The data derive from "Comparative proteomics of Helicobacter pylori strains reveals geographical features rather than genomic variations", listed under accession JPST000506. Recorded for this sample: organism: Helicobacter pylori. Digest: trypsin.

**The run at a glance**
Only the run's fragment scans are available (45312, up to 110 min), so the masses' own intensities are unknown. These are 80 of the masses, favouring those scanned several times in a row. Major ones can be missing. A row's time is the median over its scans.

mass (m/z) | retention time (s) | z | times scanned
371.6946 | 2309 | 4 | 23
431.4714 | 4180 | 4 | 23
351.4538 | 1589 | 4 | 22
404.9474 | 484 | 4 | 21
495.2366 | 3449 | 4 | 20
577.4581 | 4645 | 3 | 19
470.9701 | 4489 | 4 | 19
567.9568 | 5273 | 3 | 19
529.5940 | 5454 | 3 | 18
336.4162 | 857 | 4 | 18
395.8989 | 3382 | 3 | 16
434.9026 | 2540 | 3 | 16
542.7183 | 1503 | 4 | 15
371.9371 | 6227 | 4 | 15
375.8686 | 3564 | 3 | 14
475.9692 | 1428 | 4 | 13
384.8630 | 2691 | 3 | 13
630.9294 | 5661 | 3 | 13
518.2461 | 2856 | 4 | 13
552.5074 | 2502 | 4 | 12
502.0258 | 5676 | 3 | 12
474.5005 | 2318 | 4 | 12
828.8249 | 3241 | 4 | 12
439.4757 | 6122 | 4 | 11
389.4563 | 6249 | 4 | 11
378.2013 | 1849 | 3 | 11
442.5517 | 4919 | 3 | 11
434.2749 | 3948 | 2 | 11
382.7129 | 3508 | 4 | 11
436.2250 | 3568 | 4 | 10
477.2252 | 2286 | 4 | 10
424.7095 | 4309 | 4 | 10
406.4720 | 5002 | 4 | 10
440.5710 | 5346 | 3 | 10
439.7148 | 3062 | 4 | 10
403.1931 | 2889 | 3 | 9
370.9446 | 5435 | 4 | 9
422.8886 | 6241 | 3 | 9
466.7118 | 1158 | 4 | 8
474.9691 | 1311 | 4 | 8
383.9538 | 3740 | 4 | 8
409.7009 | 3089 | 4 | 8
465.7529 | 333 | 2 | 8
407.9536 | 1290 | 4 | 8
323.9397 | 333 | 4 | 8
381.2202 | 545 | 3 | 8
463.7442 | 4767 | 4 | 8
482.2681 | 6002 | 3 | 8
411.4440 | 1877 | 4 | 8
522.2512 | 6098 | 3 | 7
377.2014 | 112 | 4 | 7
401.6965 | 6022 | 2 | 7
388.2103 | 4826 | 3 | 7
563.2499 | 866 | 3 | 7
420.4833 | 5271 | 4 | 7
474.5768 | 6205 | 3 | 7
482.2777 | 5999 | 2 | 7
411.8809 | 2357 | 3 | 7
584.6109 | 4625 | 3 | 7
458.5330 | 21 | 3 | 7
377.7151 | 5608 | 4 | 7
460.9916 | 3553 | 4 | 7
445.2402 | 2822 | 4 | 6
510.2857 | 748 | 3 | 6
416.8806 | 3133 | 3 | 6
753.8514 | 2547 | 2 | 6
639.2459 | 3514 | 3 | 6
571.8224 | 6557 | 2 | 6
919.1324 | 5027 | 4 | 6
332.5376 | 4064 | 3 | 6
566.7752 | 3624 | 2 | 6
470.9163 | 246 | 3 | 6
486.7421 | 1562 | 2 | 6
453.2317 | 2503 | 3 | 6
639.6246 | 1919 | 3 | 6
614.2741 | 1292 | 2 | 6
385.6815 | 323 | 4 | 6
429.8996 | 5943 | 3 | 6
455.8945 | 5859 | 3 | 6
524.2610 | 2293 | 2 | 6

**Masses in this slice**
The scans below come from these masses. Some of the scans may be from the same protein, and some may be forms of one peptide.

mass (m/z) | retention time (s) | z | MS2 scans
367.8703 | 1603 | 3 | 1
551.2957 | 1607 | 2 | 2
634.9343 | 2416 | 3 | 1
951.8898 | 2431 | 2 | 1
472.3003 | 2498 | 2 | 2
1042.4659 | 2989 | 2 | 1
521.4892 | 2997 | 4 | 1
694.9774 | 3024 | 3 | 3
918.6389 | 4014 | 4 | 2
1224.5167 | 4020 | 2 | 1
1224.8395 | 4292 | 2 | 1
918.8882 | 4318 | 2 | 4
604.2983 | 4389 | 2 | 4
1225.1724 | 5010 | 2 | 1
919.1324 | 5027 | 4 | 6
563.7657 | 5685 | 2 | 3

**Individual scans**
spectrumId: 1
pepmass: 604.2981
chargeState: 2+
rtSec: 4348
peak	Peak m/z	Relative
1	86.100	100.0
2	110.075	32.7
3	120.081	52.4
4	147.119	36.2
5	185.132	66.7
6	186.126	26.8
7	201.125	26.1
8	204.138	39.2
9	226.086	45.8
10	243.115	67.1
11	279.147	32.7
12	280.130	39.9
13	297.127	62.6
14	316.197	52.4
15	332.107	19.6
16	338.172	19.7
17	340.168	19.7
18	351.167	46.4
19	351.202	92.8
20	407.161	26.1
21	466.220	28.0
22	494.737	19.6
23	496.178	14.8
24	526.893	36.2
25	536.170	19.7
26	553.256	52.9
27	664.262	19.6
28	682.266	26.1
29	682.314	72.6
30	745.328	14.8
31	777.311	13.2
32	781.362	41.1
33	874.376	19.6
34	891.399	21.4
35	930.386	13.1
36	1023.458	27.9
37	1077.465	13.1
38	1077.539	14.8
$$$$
Peak identities: 204.14 [y2 +GK] | 351.20 [y3 +F] | 466.22 [y4 +D] | 553.26 [y5 +S] | 682.31 [y6 +E] | 781.36 [y7 +V] | 1023.46 [y9 +NQ] | 891.40 [y8-H2O] | 1077.47 [y10-NH3] | 332.11 [internal-ESD] | 120.08 [imm. F]
Possible sequences:
* LANQVESDFGK | 99%

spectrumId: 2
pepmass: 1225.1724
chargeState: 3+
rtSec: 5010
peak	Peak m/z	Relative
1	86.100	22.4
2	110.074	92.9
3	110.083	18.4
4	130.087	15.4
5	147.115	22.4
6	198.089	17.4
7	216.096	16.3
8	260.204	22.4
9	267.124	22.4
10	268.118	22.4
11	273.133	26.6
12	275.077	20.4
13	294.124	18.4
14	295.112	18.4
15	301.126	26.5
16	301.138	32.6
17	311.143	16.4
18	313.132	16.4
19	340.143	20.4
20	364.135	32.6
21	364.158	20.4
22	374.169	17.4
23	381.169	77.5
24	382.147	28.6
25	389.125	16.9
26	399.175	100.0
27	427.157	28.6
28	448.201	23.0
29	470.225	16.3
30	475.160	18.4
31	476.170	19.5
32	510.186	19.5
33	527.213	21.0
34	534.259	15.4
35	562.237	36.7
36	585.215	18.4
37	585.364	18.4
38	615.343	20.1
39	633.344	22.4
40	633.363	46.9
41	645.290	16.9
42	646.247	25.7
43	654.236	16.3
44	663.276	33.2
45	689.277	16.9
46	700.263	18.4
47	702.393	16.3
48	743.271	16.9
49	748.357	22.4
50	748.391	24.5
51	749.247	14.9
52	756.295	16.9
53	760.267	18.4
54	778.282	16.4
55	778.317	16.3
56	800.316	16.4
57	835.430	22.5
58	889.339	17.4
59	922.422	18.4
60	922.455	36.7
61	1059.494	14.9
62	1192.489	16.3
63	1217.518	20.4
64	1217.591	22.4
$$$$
Peak identities: 147.12 [y1 +K] | 260.20 [y2 +L] | 633.36 [y6] | 748.39 [y7 +N[Deamidated]] | 835.43 [y8 +S] | 922.46 [y9 +S] | 1059.49 [y10 +H] | 1217.59 [y12 +GT] | 399.18 [b3 +NFH] | 562.24 [b4 +Y] | 663.28 [b5 +T] | 778.32 [b6 +D] | 1192.49 [b10] | 130.09 [y1-NH3] | 615.34 [y6-H2O] | 381.17 [b3-H2O] | 382.15 [b3-NH3] | 645.29 [b5-H2O] | 889.34 [b7-H2O] | 374.17 [internal-NGTT] | 389.13 [internal-NC[Carbamidomethyl]GG] | 448.20 [internal-FHY] | 86.10 [imm. L/I] | 110.07 [imm. H]
Possible sequences:
* NFHYTDENGNGTTINC[Carbamidomethyl]GGSTNSDGTHSSN[Deamidated]GTNTLK | 90%

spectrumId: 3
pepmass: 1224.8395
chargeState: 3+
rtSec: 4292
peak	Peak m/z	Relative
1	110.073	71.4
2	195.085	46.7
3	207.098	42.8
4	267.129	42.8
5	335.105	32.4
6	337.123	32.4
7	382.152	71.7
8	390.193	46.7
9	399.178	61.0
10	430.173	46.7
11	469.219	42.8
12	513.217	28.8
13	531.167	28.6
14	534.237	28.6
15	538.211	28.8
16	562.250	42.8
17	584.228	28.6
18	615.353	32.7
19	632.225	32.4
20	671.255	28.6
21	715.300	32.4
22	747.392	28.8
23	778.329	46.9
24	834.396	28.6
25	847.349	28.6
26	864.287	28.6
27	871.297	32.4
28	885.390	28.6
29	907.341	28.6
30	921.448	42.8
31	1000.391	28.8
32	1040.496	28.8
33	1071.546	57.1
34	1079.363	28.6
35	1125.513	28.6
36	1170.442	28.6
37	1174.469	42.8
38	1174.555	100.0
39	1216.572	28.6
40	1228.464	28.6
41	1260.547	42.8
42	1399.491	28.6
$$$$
Against scan 2, the neutral mass is about 1.00 Da lighter. Shared peaks include that scan's b3, b4 and b6. Shifted by that mass: that scan's y7 to 747.39, y9 to 921.45, y12 to 1216.57.
Peak identities: 747.39 [y7] | 921.45 [y9 +SS] | 1216.57 [y12 +GTH] | 399.18 [b3 +NFH] | 562.25 [b4 +Y] | 778.33 [b6 +TD] | 907.34 [b7 +E] | 615.35 [y6-H2O] | 1040.50 [y10-H2O] | 382.15 [b3-NH3] | 1174.47 [b10-H2O] | 534.24 [a4] | 110.07 [imm. H]
Possible sequences:
* NFHYTDENGNGTTINC[Carbamidomethyl]GGSTNSDGTHSSNGTNTLK | 60%

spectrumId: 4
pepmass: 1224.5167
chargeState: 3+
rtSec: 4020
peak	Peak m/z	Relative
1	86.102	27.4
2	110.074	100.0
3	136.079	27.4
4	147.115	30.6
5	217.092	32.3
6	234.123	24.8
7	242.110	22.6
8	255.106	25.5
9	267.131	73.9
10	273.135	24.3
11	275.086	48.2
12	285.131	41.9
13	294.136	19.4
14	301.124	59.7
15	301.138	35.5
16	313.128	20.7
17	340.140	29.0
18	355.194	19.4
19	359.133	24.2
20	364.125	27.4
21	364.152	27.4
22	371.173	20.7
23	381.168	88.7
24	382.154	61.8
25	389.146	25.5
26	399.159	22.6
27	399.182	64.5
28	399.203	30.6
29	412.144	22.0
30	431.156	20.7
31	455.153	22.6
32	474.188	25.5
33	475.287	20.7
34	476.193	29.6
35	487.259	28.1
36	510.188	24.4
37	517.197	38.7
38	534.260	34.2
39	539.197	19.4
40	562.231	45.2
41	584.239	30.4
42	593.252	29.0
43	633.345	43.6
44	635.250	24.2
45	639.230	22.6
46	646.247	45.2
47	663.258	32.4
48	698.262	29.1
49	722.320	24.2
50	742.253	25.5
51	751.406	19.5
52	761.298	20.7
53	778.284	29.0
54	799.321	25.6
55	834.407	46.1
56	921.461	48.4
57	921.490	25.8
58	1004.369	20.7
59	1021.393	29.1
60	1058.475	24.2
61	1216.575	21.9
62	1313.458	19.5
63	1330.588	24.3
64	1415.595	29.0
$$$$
Peak identities: 147.12 [y1 +K] | 475.29 [y4 +NTL] | 633.35 [y6 +GT] | 921.46 [y9 +SSN] | 1216.58 [y12 +GTH] | 399.18 [b3 +NFH] | 562.23 [b4 +Y] | 1021.39 [b8] | 381.17 [b3-H2O] | 382.15 [b3-NH3] | 646.25 [b5-NH3] | 761.30 [b6-NH3] | 1004.37 [b8-NH3] | 234.12 [a2] | 110.07 [imm. H]
Possible sequences:
* NFHYTDENGNGTTINC[Carbamidomethyl]GGSTNSNGTHSSNGTNTLK | 60%

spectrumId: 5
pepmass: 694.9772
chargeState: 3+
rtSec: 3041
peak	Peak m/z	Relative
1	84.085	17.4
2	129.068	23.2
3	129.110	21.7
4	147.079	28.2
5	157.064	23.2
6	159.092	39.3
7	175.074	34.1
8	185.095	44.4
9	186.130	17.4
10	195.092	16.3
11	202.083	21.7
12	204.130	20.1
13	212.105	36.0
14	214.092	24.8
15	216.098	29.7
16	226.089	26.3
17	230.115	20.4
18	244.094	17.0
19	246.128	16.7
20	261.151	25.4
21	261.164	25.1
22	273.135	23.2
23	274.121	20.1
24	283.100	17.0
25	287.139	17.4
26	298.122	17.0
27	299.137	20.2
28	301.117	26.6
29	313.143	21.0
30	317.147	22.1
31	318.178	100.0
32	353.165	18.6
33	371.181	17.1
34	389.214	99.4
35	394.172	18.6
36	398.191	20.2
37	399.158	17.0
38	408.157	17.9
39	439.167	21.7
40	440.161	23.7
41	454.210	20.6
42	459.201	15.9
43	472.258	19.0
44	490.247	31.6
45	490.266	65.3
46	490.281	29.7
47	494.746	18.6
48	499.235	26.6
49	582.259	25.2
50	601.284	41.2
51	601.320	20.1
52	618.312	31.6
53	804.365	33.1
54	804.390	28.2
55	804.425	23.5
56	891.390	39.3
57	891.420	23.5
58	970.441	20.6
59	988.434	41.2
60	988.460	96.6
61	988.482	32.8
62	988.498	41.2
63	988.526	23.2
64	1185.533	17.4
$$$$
Peak identities: 261.15 [y3 +GGK] | 318.18 [y4 +G] | 389.21 [y5 +A] | 490.27 [y6 +T] | 618.31 [y7 +Q] | 804.39 [y8 +W] | 891.42 [y9 +S] | 988.48 [y10 +P] | 494.75 [y10 2+] | 175.07 [b2 +SS] | 472.26 [y6-H2O] | 601.28 [y7-NH3] | 244.09 [b3-H2O] | 301.12 [b4-H2O] | 147.08 [a2] | 202.08 [internal-SGG] | 230.12 [internal-GAT] | 299.14 [internal-TTN-H2O] | 317.15 [internal-TTN] | 159.09 [imm. W]
Possible sequences:
* SSSGSSGGATTNTPSWQTAGGGK | 90%

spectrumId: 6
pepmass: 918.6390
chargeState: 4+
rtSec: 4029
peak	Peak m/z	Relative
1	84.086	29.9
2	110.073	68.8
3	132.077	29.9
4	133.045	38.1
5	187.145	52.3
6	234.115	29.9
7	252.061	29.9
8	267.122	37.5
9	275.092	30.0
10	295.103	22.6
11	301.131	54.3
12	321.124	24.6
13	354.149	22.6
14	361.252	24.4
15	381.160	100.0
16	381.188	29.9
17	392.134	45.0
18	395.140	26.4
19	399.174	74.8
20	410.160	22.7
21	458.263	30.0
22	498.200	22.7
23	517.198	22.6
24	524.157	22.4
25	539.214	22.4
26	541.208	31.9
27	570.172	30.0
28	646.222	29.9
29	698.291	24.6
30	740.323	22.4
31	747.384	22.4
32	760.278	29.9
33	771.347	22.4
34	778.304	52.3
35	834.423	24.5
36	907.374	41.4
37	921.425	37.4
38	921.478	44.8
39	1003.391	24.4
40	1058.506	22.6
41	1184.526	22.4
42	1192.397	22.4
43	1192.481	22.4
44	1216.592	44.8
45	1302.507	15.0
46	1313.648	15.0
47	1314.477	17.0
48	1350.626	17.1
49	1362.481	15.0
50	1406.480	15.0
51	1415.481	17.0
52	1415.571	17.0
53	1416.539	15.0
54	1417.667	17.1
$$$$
Peak identities: 834.42 [y8] | 921.48 [y9 +S] | 1058.51 [y10 +H] | 1216.59 [y12 +GT] | 1417.67 [y14 +SN] | 399.17 [b3 +NFH] | 778.30 [b6 +YTD] | 907.37 [b7 +E] | 1192.48 [b10 +NGN] | 458.26 [y4-NH3] | 381.16 [b3-H2O] | 1003.39 [b8-H2O] | 110.07 [imm. H]
Possible sequences:
* NFHYTDENGNGTTINC[Carbamidomethyl]GGSTNSNGTHSSNGTNTLK | 90%

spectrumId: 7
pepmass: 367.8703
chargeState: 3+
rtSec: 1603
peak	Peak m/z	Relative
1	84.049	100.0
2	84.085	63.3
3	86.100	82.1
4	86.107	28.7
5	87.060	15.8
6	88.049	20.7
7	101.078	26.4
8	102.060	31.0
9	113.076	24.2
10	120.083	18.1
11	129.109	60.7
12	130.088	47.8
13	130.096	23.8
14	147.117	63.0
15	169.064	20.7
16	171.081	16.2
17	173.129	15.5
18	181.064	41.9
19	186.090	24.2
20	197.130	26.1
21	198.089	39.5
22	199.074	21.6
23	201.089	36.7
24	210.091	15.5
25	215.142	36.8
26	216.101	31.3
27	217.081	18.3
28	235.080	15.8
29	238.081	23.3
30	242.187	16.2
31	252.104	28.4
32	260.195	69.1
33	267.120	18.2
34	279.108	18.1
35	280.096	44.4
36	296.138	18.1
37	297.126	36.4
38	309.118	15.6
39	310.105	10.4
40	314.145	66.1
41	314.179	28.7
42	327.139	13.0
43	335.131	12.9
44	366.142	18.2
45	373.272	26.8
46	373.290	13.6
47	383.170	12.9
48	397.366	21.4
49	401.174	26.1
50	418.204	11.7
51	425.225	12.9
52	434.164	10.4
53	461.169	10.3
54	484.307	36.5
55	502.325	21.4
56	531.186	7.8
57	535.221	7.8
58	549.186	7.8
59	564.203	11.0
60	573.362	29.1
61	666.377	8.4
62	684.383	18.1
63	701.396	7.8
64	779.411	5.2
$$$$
Peak identities: 260.20 [y2 +LK] | 502.33 [y4 +EI] | 573.36 [y5 +A] | 186.09 [b2 +NA] | 314.15 [b3 +Q] | 401.17 [b4 +S] | 130.09 [y1-NH3] | 242.19 [y2-H2O] | 484.31 [y4-H2O] | 684.38 [y6-NH3] | 296.14 [b3-H2O] | 383.17 [b4-H2O]
Possible sequences:
* NAQSQAEILK | 99%

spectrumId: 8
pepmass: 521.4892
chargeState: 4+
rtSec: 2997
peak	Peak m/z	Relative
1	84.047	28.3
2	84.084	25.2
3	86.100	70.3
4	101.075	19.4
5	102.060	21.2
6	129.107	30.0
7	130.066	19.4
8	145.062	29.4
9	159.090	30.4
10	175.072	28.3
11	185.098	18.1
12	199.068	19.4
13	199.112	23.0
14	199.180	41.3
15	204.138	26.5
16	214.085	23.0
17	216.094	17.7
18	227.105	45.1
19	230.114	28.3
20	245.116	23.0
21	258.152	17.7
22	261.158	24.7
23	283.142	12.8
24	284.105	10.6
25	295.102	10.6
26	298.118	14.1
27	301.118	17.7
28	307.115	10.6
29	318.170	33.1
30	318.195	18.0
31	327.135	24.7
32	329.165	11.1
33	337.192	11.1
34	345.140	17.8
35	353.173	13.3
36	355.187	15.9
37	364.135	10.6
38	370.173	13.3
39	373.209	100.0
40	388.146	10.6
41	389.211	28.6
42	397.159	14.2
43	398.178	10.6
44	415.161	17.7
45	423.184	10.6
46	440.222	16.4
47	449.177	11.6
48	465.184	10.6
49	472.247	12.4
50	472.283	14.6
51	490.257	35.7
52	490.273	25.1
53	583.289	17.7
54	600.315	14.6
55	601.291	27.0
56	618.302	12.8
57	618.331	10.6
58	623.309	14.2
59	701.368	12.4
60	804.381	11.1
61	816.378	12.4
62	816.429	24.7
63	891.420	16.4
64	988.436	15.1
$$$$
The same neutral mass as scan 5, in a different charge state. Recurring here: scan 5's b2, y3, y5, y6 and y9.
Peak identities: 204.14 [y2 +GK] | 261.16 [y3 +G] | 389.21 [y5 +AG] | 490.26 [y6 +T] | 618.33 [y7 +Q] | 891.42 [y9 +SW] | 175.07 [b2 +SS] | 472.25 [y6-H2O] | 600.32 [y7-H2O] | 601.29 [y7-NH3] | 301.12 [b4-H2O] | 388.15 [b5-H2O] | 230.11 [internal-GAT] | 159.09 [imm. W]
Possible sequences:
* SSSGSSGGATTNTPSWQTAGGGK | 90%

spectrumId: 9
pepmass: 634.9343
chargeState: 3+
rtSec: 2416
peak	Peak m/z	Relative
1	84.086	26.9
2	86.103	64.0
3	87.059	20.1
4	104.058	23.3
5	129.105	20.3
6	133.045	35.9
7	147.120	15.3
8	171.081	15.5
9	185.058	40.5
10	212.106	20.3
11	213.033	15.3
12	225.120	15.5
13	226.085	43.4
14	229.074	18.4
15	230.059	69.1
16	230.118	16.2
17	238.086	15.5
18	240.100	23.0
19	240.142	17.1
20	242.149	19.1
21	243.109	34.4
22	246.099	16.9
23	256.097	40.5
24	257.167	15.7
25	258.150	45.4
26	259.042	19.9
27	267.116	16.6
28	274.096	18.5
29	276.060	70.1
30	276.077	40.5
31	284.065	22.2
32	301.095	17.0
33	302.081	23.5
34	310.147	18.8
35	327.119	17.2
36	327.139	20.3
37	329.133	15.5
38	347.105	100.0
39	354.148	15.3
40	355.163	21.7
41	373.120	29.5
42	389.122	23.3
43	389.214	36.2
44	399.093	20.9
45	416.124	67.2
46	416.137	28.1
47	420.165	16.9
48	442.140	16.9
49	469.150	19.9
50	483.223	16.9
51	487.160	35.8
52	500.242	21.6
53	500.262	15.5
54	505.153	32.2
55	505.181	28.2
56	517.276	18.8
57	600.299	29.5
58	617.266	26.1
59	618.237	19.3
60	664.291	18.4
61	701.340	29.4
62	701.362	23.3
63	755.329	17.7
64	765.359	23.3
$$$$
Peak identities: 389.21 [y3 +NQK] | 517.28 [y4 +Q] | 765.36 [y6 +TM[Oxidation]] | 276.06 [b2 +C[Carbamidomethyl]D] | 347.11 [b3 +A] | 505.18 [b5 +SA] | 258.15 [y2-NH3] | 500.24 [y4-NH3] | 701.36 [y6-CH4SO] | 416.12 [b4-H2O] | 487.16 [b5-H2O] | 133.05 [a1]
Possible sequences:
* C[Carbamidomethyl]DASAISSTNMTM[Oxidation]QNQK | 80%
* C[Carbamidomethyl]DASAISSTNM[Oxidation]TMQNQK | 10%

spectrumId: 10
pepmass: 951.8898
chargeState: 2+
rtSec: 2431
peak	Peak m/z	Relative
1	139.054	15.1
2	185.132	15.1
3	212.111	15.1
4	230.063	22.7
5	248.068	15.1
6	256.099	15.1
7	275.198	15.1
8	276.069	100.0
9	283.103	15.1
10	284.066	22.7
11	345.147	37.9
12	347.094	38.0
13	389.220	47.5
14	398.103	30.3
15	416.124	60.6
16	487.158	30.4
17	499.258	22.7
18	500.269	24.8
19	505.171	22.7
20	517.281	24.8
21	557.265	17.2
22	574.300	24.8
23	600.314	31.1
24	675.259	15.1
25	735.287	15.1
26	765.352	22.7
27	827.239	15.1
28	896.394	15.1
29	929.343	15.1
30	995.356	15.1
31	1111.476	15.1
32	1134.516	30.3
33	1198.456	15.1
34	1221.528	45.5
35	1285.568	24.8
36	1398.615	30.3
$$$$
Peak identities: 389.22 [y3 +NQK] | 517.28 [y4 +Q] | 765.35 [y6 +TM[Oxidation]] | 896.39 [y7 +M] | 1111.48 [y9 +TN] | 1285.57 [y11 +SS] | 1398.62 [y12 +I] | 276.07 [b2 +C[Carbamidomethyl]D] | 505.17 [b5 +ASA] | 600.31 [y5-CH4SO] | 1134.52 [y10-CH4SO] | 416.12 [b4-H2O] | 487.16 [b5-H2O] | 248.07 [a2]
Possible sequences:
* C[Carbamidomethyl]DASAISSTNMTM[Oxidation]QNQK | 85%
* C[Carbamidomethyl]DASAISSTNM[Oxidation]TMQNQK | 10%

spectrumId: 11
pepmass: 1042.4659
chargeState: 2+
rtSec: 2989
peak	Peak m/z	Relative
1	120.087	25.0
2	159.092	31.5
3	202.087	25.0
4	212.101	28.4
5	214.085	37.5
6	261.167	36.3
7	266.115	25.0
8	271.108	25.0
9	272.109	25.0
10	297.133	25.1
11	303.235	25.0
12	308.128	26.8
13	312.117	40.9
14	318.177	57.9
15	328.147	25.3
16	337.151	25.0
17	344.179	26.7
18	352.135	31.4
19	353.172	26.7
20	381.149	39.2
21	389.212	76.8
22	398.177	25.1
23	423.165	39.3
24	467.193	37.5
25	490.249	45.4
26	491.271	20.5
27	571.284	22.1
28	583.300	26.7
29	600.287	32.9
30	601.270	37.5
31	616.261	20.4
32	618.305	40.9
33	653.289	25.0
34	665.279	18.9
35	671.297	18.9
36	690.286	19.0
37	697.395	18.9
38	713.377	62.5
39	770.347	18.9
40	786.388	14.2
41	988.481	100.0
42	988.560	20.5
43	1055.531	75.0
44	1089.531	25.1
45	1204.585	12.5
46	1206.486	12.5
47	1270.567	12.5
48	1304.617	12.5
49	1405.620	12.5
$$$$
Peak identities: 318.18 [y4] | 389.21 [y5 +A] | 988.48 [y10] | 1089.53 [y11 +T] | 1304.62 [y13 +TN] | 786.39 [y8-H2O] | 159.09 [imm. W]
Possible sequences:
* SSSGSSGGATTNTPSWQTAGGGK as its M+1 isotope | 60%

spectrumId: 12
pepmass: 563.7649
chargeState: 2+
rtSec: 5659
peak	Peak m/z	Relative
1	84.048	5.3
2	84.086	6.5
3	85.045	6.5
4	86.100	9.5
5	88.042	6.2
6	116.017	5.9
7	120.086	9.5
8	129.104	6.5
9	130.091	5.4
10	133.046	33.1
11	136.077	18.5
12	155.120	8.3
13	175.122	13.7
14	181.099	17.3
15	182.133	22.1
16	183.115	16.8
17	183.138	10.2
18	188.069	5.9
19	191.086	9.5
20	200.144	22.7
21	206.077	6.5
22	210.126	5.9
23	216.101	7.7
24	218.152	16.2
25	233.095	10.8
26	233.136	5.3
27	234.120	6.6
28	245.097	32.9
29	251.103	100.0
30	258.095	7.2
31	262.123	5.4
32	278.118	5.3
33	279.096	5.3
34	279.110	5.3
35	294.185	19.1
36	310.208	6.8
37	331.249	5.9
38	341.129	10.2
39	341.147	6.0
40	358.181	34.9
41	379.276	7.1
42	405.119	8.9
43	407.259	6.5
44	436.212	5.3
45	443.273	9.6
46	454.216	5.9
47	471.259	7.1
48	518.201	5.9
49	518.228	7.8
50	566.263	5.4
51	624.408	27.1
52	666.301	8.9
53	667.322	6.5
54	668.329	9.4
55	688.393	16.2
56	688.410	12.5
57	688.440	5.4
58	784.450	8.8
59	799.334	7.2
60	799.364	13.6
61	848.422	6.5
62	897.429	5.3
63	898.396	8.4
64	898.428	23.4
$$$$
Peak identities: 218.15 [y2 +AK] | 688.41 [y6] | 848.42 [y7 +C[Carbamidomethyl]] | 279.10 [b2 +DY] | 624.41 [y6-CH4SO] | 251.10 [a2] | 358.18 [internal-PM[Oxidation]L] | 136.08 [imm. Y]
Possible sequences:
* DYC[Carbamidomethyl]PM[Oxidation]LIAK | 90%

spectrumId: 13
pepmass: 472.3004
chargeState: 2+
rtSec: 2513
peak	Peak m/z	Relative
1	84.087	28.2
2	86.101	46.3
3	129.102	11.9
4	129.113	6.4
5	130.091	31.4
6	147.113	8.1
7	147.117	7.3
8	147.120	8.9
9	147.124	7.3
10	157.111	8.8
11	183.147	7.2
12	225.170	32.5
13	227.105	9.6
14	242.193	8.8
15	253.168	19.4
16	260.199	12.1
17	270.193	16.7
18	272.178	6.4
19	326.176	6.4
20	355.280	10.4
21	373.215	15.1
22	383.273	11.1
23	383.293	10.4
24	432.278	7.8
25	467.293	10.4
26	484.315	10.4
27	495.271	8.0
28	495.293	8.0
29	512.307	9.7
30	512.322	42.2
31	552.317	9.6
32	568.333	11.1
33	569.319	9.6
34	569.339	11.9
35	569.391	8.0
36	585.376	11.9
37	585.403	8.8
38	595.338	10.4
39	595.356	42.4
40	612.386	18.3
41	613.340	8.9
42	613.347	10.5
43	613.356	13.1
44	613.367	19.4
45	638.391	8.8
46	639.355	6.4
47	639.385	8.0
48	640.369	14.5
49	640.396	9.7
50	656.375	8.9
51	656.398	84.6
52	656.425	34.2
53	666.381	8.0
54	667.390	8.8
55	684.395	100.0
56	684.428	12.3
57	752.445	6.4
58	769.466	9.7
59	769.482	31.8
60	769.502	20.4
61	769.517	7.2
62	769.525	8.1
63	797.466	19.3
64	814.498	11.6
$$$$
Peak identities: 147.11 [y1 +K] | 260.20 [y2 +I] | 432.28 [y4 +TA] | 270.19 [b2 +RL] | 383.27 [b3 +L] | 512.32 [b4 +E] | 613.37 [b5 +T] | 684.40 [b6 +A] | 129.10 [y1-H2O] | 656.40 [y6-H2O] | 769.48 [y7-H2O] | 253.17 [b2-NH3] | 495.29 [b4-NH3] | 595.36 [b5-H2O] | 666.38 [b6-H2O] | 667.39 [b6-NH3] | 129.11 [a1] | 242.19 [a2] | 355.28 [a3] | 585.38 [a5]
Possible sequences:
* RLLETAIK | 99%

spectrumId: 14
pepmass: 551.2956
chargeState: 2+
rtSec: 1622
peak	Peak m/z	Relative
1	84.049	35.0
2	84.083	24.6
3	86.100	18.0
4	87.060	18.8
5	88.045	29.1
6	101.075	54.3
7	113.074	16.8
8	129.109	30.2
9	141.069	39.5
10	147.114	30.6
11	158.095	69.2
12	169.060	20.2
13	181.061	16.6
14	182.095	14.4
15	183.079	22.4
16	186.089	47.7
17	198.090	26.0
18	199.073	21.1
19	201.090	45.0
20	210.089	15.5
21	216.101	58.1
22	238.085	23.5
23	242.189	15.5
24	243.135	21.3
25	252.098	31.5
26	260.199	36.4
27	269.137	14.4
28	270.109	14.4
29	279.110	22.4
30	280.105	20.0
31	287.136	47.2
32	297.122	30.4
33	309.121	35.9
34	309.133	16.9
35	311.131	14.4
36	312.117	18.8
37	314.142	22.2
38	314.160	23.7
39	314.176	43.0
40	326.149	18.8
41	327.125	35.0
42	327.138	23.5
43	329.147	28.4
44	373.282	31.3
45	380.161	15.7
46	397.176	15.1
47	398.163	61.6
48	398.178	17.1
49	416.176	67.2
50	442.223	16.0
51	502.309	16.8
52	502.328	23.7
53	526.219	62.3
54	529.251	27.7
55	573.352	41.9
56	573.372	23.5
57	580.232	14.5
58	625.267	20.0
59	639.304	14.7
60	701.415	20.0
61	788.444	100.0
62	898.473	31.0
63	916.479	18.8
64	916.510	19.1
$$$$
Same neutral mass as scan 7, at another charge and at about the same time. Shared peaks include scan 7's b2, b3, y2, y4 and y5.
Peak identities: 147.11 [y1 +K] | 260.20 [y2 +L] | 373.28 [y3 +I] | 502.33 [y4 +E] | 573.35 [y5 +A] | 701.42 [y6 +Q] | 788.44 [y7 +S] | 916.51 [y8 +Q] | 186.09 [b2 +NA] | 314.14 [b3 +Q] | 242.19 [y2-H2O] | 169.06 [b2-NH3] | 297.12 [b3-NH3] | 158.10 [a2] | 287.14 [internal-AQS] | 329.15 [internal-QAE] | 416.18 [internal-SQAE]
Possible sequences:
* NAQSQAEILK | 99%

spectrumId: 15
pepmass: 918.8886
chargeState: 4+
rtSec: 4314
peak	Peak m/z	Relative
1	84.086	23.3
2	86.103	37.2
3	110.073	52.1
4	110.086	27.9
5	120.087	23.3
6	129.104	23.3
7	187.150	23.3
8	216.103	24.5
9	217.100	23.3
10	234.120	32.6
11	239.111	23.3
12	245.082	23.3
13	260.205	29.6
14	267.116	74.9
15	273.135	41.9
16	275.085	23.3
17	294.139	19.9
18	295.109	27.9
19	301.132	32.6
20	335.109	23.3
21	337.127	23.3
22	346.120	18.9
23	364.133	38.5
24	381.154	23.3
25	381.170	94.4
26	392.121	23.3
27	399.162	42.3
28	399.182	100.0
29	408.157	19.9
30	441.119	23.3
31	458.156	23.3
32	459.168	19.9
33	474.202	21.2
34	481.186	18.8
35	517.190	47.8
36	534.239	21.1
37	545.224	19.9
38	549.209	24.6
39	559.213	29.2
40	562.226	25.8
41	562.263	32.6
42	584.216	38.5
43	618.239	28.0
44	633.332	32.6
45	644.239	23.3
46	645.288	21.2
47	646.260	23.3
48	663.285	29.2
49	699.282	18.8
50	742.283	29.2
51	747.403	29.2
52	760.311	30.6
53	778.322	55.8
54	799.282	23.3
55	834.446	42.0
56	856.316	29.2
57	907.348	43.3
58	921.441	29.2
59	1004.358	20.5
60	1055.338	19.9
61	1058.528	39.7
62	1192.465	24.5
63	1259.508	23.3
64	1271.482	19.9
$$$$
Relative to scan 2, this peptide measures about 0.97 Da lighter. Recurring here: that scan's b3, b5, b6 and b10. Moved by the same mass: scan 2's y8 to 834.45, y10 to 1058.53.
Peak identities: 747.40 [y7] | 834.45 [y8 +S] | 1058.53 [y10 +HS] | 399.18 [b3 +NFH] | 663.29 [b5 +YT] | 778.32 [b6 +D] | 907.35 [b7 +E] | 1192.47 [b10 +NGN] | 129.10 [y1-H2O] | 381.17 [b3-H2O] | 545.22 [b4-NH3] | 645.29 [b5-H2O] | 646.26 [b5-NH3] | 760.31 [b6-H2O] | 381.15 [b6-NH3 2+] | 1004.36 [b8-NH3] | 234.12 [a2] | 275.09 [internal-C[Carbamidomethyl]GG] | 110.07 [imm. H]
Possible sequences:
* NFHYTDENGNGTTINC[Carbamidomethyl]GGSTNSDGTHSSNGTNTLK | 60%

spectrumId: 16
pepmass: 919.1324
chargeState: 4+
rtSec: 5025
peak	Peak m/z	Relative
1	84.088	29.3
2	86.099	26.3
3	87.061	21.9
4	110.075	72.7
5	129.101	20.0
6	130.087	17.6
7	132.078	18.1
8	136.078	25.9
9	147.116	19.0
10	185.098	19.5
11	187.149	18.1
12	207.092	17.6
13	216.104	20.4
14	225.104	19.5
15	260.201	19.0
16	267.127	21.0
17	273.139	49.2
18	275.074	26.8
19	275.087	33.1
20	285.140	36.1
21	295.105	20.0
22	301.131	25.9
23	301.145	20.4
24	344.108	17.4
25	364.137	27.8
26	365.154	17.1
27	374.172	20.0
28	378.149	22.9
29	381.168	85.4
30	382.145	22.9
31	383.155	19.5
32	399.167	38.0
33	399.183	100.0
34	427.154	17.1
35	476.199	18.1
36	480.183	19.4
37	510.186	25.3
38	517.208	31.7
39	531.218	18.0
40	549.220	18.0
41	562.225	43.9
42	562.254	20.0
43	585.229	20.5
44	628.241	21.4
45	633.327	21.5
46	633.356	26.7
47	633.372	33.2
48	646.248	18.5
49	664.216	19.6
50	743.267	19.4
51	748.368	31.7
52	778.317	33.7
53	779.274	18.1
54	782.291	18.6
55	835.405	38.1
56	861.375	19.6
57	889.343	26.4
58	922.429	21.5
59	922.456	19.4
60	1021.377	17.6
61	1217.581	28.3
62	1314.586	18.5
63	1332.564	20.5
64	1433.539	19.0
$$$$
Same neutral mass as scan 2, in a different charge state and at about the same time. The peaks in common include scan 2's b3, b6, y2, y6, y9 and y12.
Peak identities: 260.20 [y2 +LK] | 633.36 [y6] | 835.41 [y8 +SN[Deamidated]] | 922.46 [y9 +S] | 1217.58 [y12 +GTH] | 861.38 [y17 2+] | 399.18 [b3 +NFH] | 778.32 [b6 +YTD] | 129.10 [y1-H2O] | 130.09 [y1-NH3] | 1314.59 [y13-H2O] | 381.17 [b3-H2O] | 382.15 [b3-NH3] | 889.34 [b7-H2O] | 517.21 [internal-HYTD] | 136.08 [imm. Y]
Possible sequences:
* NFHYTDENGNGTTINC[Carbamidomethyl]GGSTNSDGTHSSN[Deamidated]GTNTLK | 55%

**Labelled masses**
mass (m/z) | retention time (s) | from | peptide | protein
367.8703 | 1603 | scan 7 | NAQSQAEILK | hopQ
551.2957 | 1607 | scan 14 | NAQSQAEILK | hopQ
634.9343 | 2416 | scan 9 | C[Carbamidomethyl]DASAISSTNMTM[Oxidation]QNQK (site uncertain) | hopQ
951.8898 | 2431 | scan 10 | C[Carbamidomethyl]DASAISSTNMTM[Oxidation]QNQK (site uncertain) | hopQ
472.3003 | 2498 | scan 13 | RLLETAIK | Biotin carboxylase (A0AAW8XFX5)
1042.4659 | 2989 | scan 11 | SSSGSSGGATTNTPSWQTAGGGK as its M+1 isotope (uncertain) | a variant or close relative of hopQ, if the peptide is right
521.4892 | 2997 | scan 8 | SSSGSSGGATTNTPSWQTAGGGK | a variant or close relative of hopQ
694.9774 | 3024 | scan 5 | SSSGSSGGATTNTPSWQTAGGGK | a variant or close relative of hopQ
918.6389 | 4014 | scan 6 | NFHYTDENGNGTTINC[Carbamidomethyl]GGSTNSNGTHSSNGTNTLK | a variant or close relative of hopQ
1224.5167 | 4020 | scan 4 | NFHYTDENGNGTTINC[Carbamidomethyl]GGSTNSNGTHSSNGTNTLK (uncertain) | a variant or close relative of hopQ, if the peptide is right
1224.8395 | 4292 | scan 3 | NFHYTDENGNGTTINC[Carbamidomethyl]GGSTNSDGTHSSNGTNTLK (uncertain) | hopQ, if the peptide is right
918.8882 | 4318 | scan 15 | NFHYTDENGNGTTINC[Carbamidomethyl]GGSTNSDGTHSSNGTNTLK (uncertain) | hopQ, if the peptide is right
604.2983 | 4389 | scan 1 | LANQVESDFGK | a variant or close relative of hopQ
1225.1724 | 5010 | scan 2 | NFHYTDENGNGTTINC[Carbamidomethyl]GGSTNSDGTHSSN[Deamidated]GTNTLK | hopQ
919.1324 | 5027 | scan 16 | NFHYTDENGNGTTINC[Carbamidomethyl]GGSTNSDGTHSSN[Deamidated]GTNTLK (uncertain) | hopQ, if the peptide is right
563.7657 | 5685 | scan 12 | DYC[Carbamidomethyl]PM[Oxidation]LIAK | hopQ

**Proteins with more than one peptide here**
- Scans 1, 2, 5, 6, 7, 8, 9, 10, 12 and 14: 7 peptides of HopQ (hopQ, Q3KRX2) or of its close relatives. Scans 3, 4, 11, 15 and 16 may belong here too.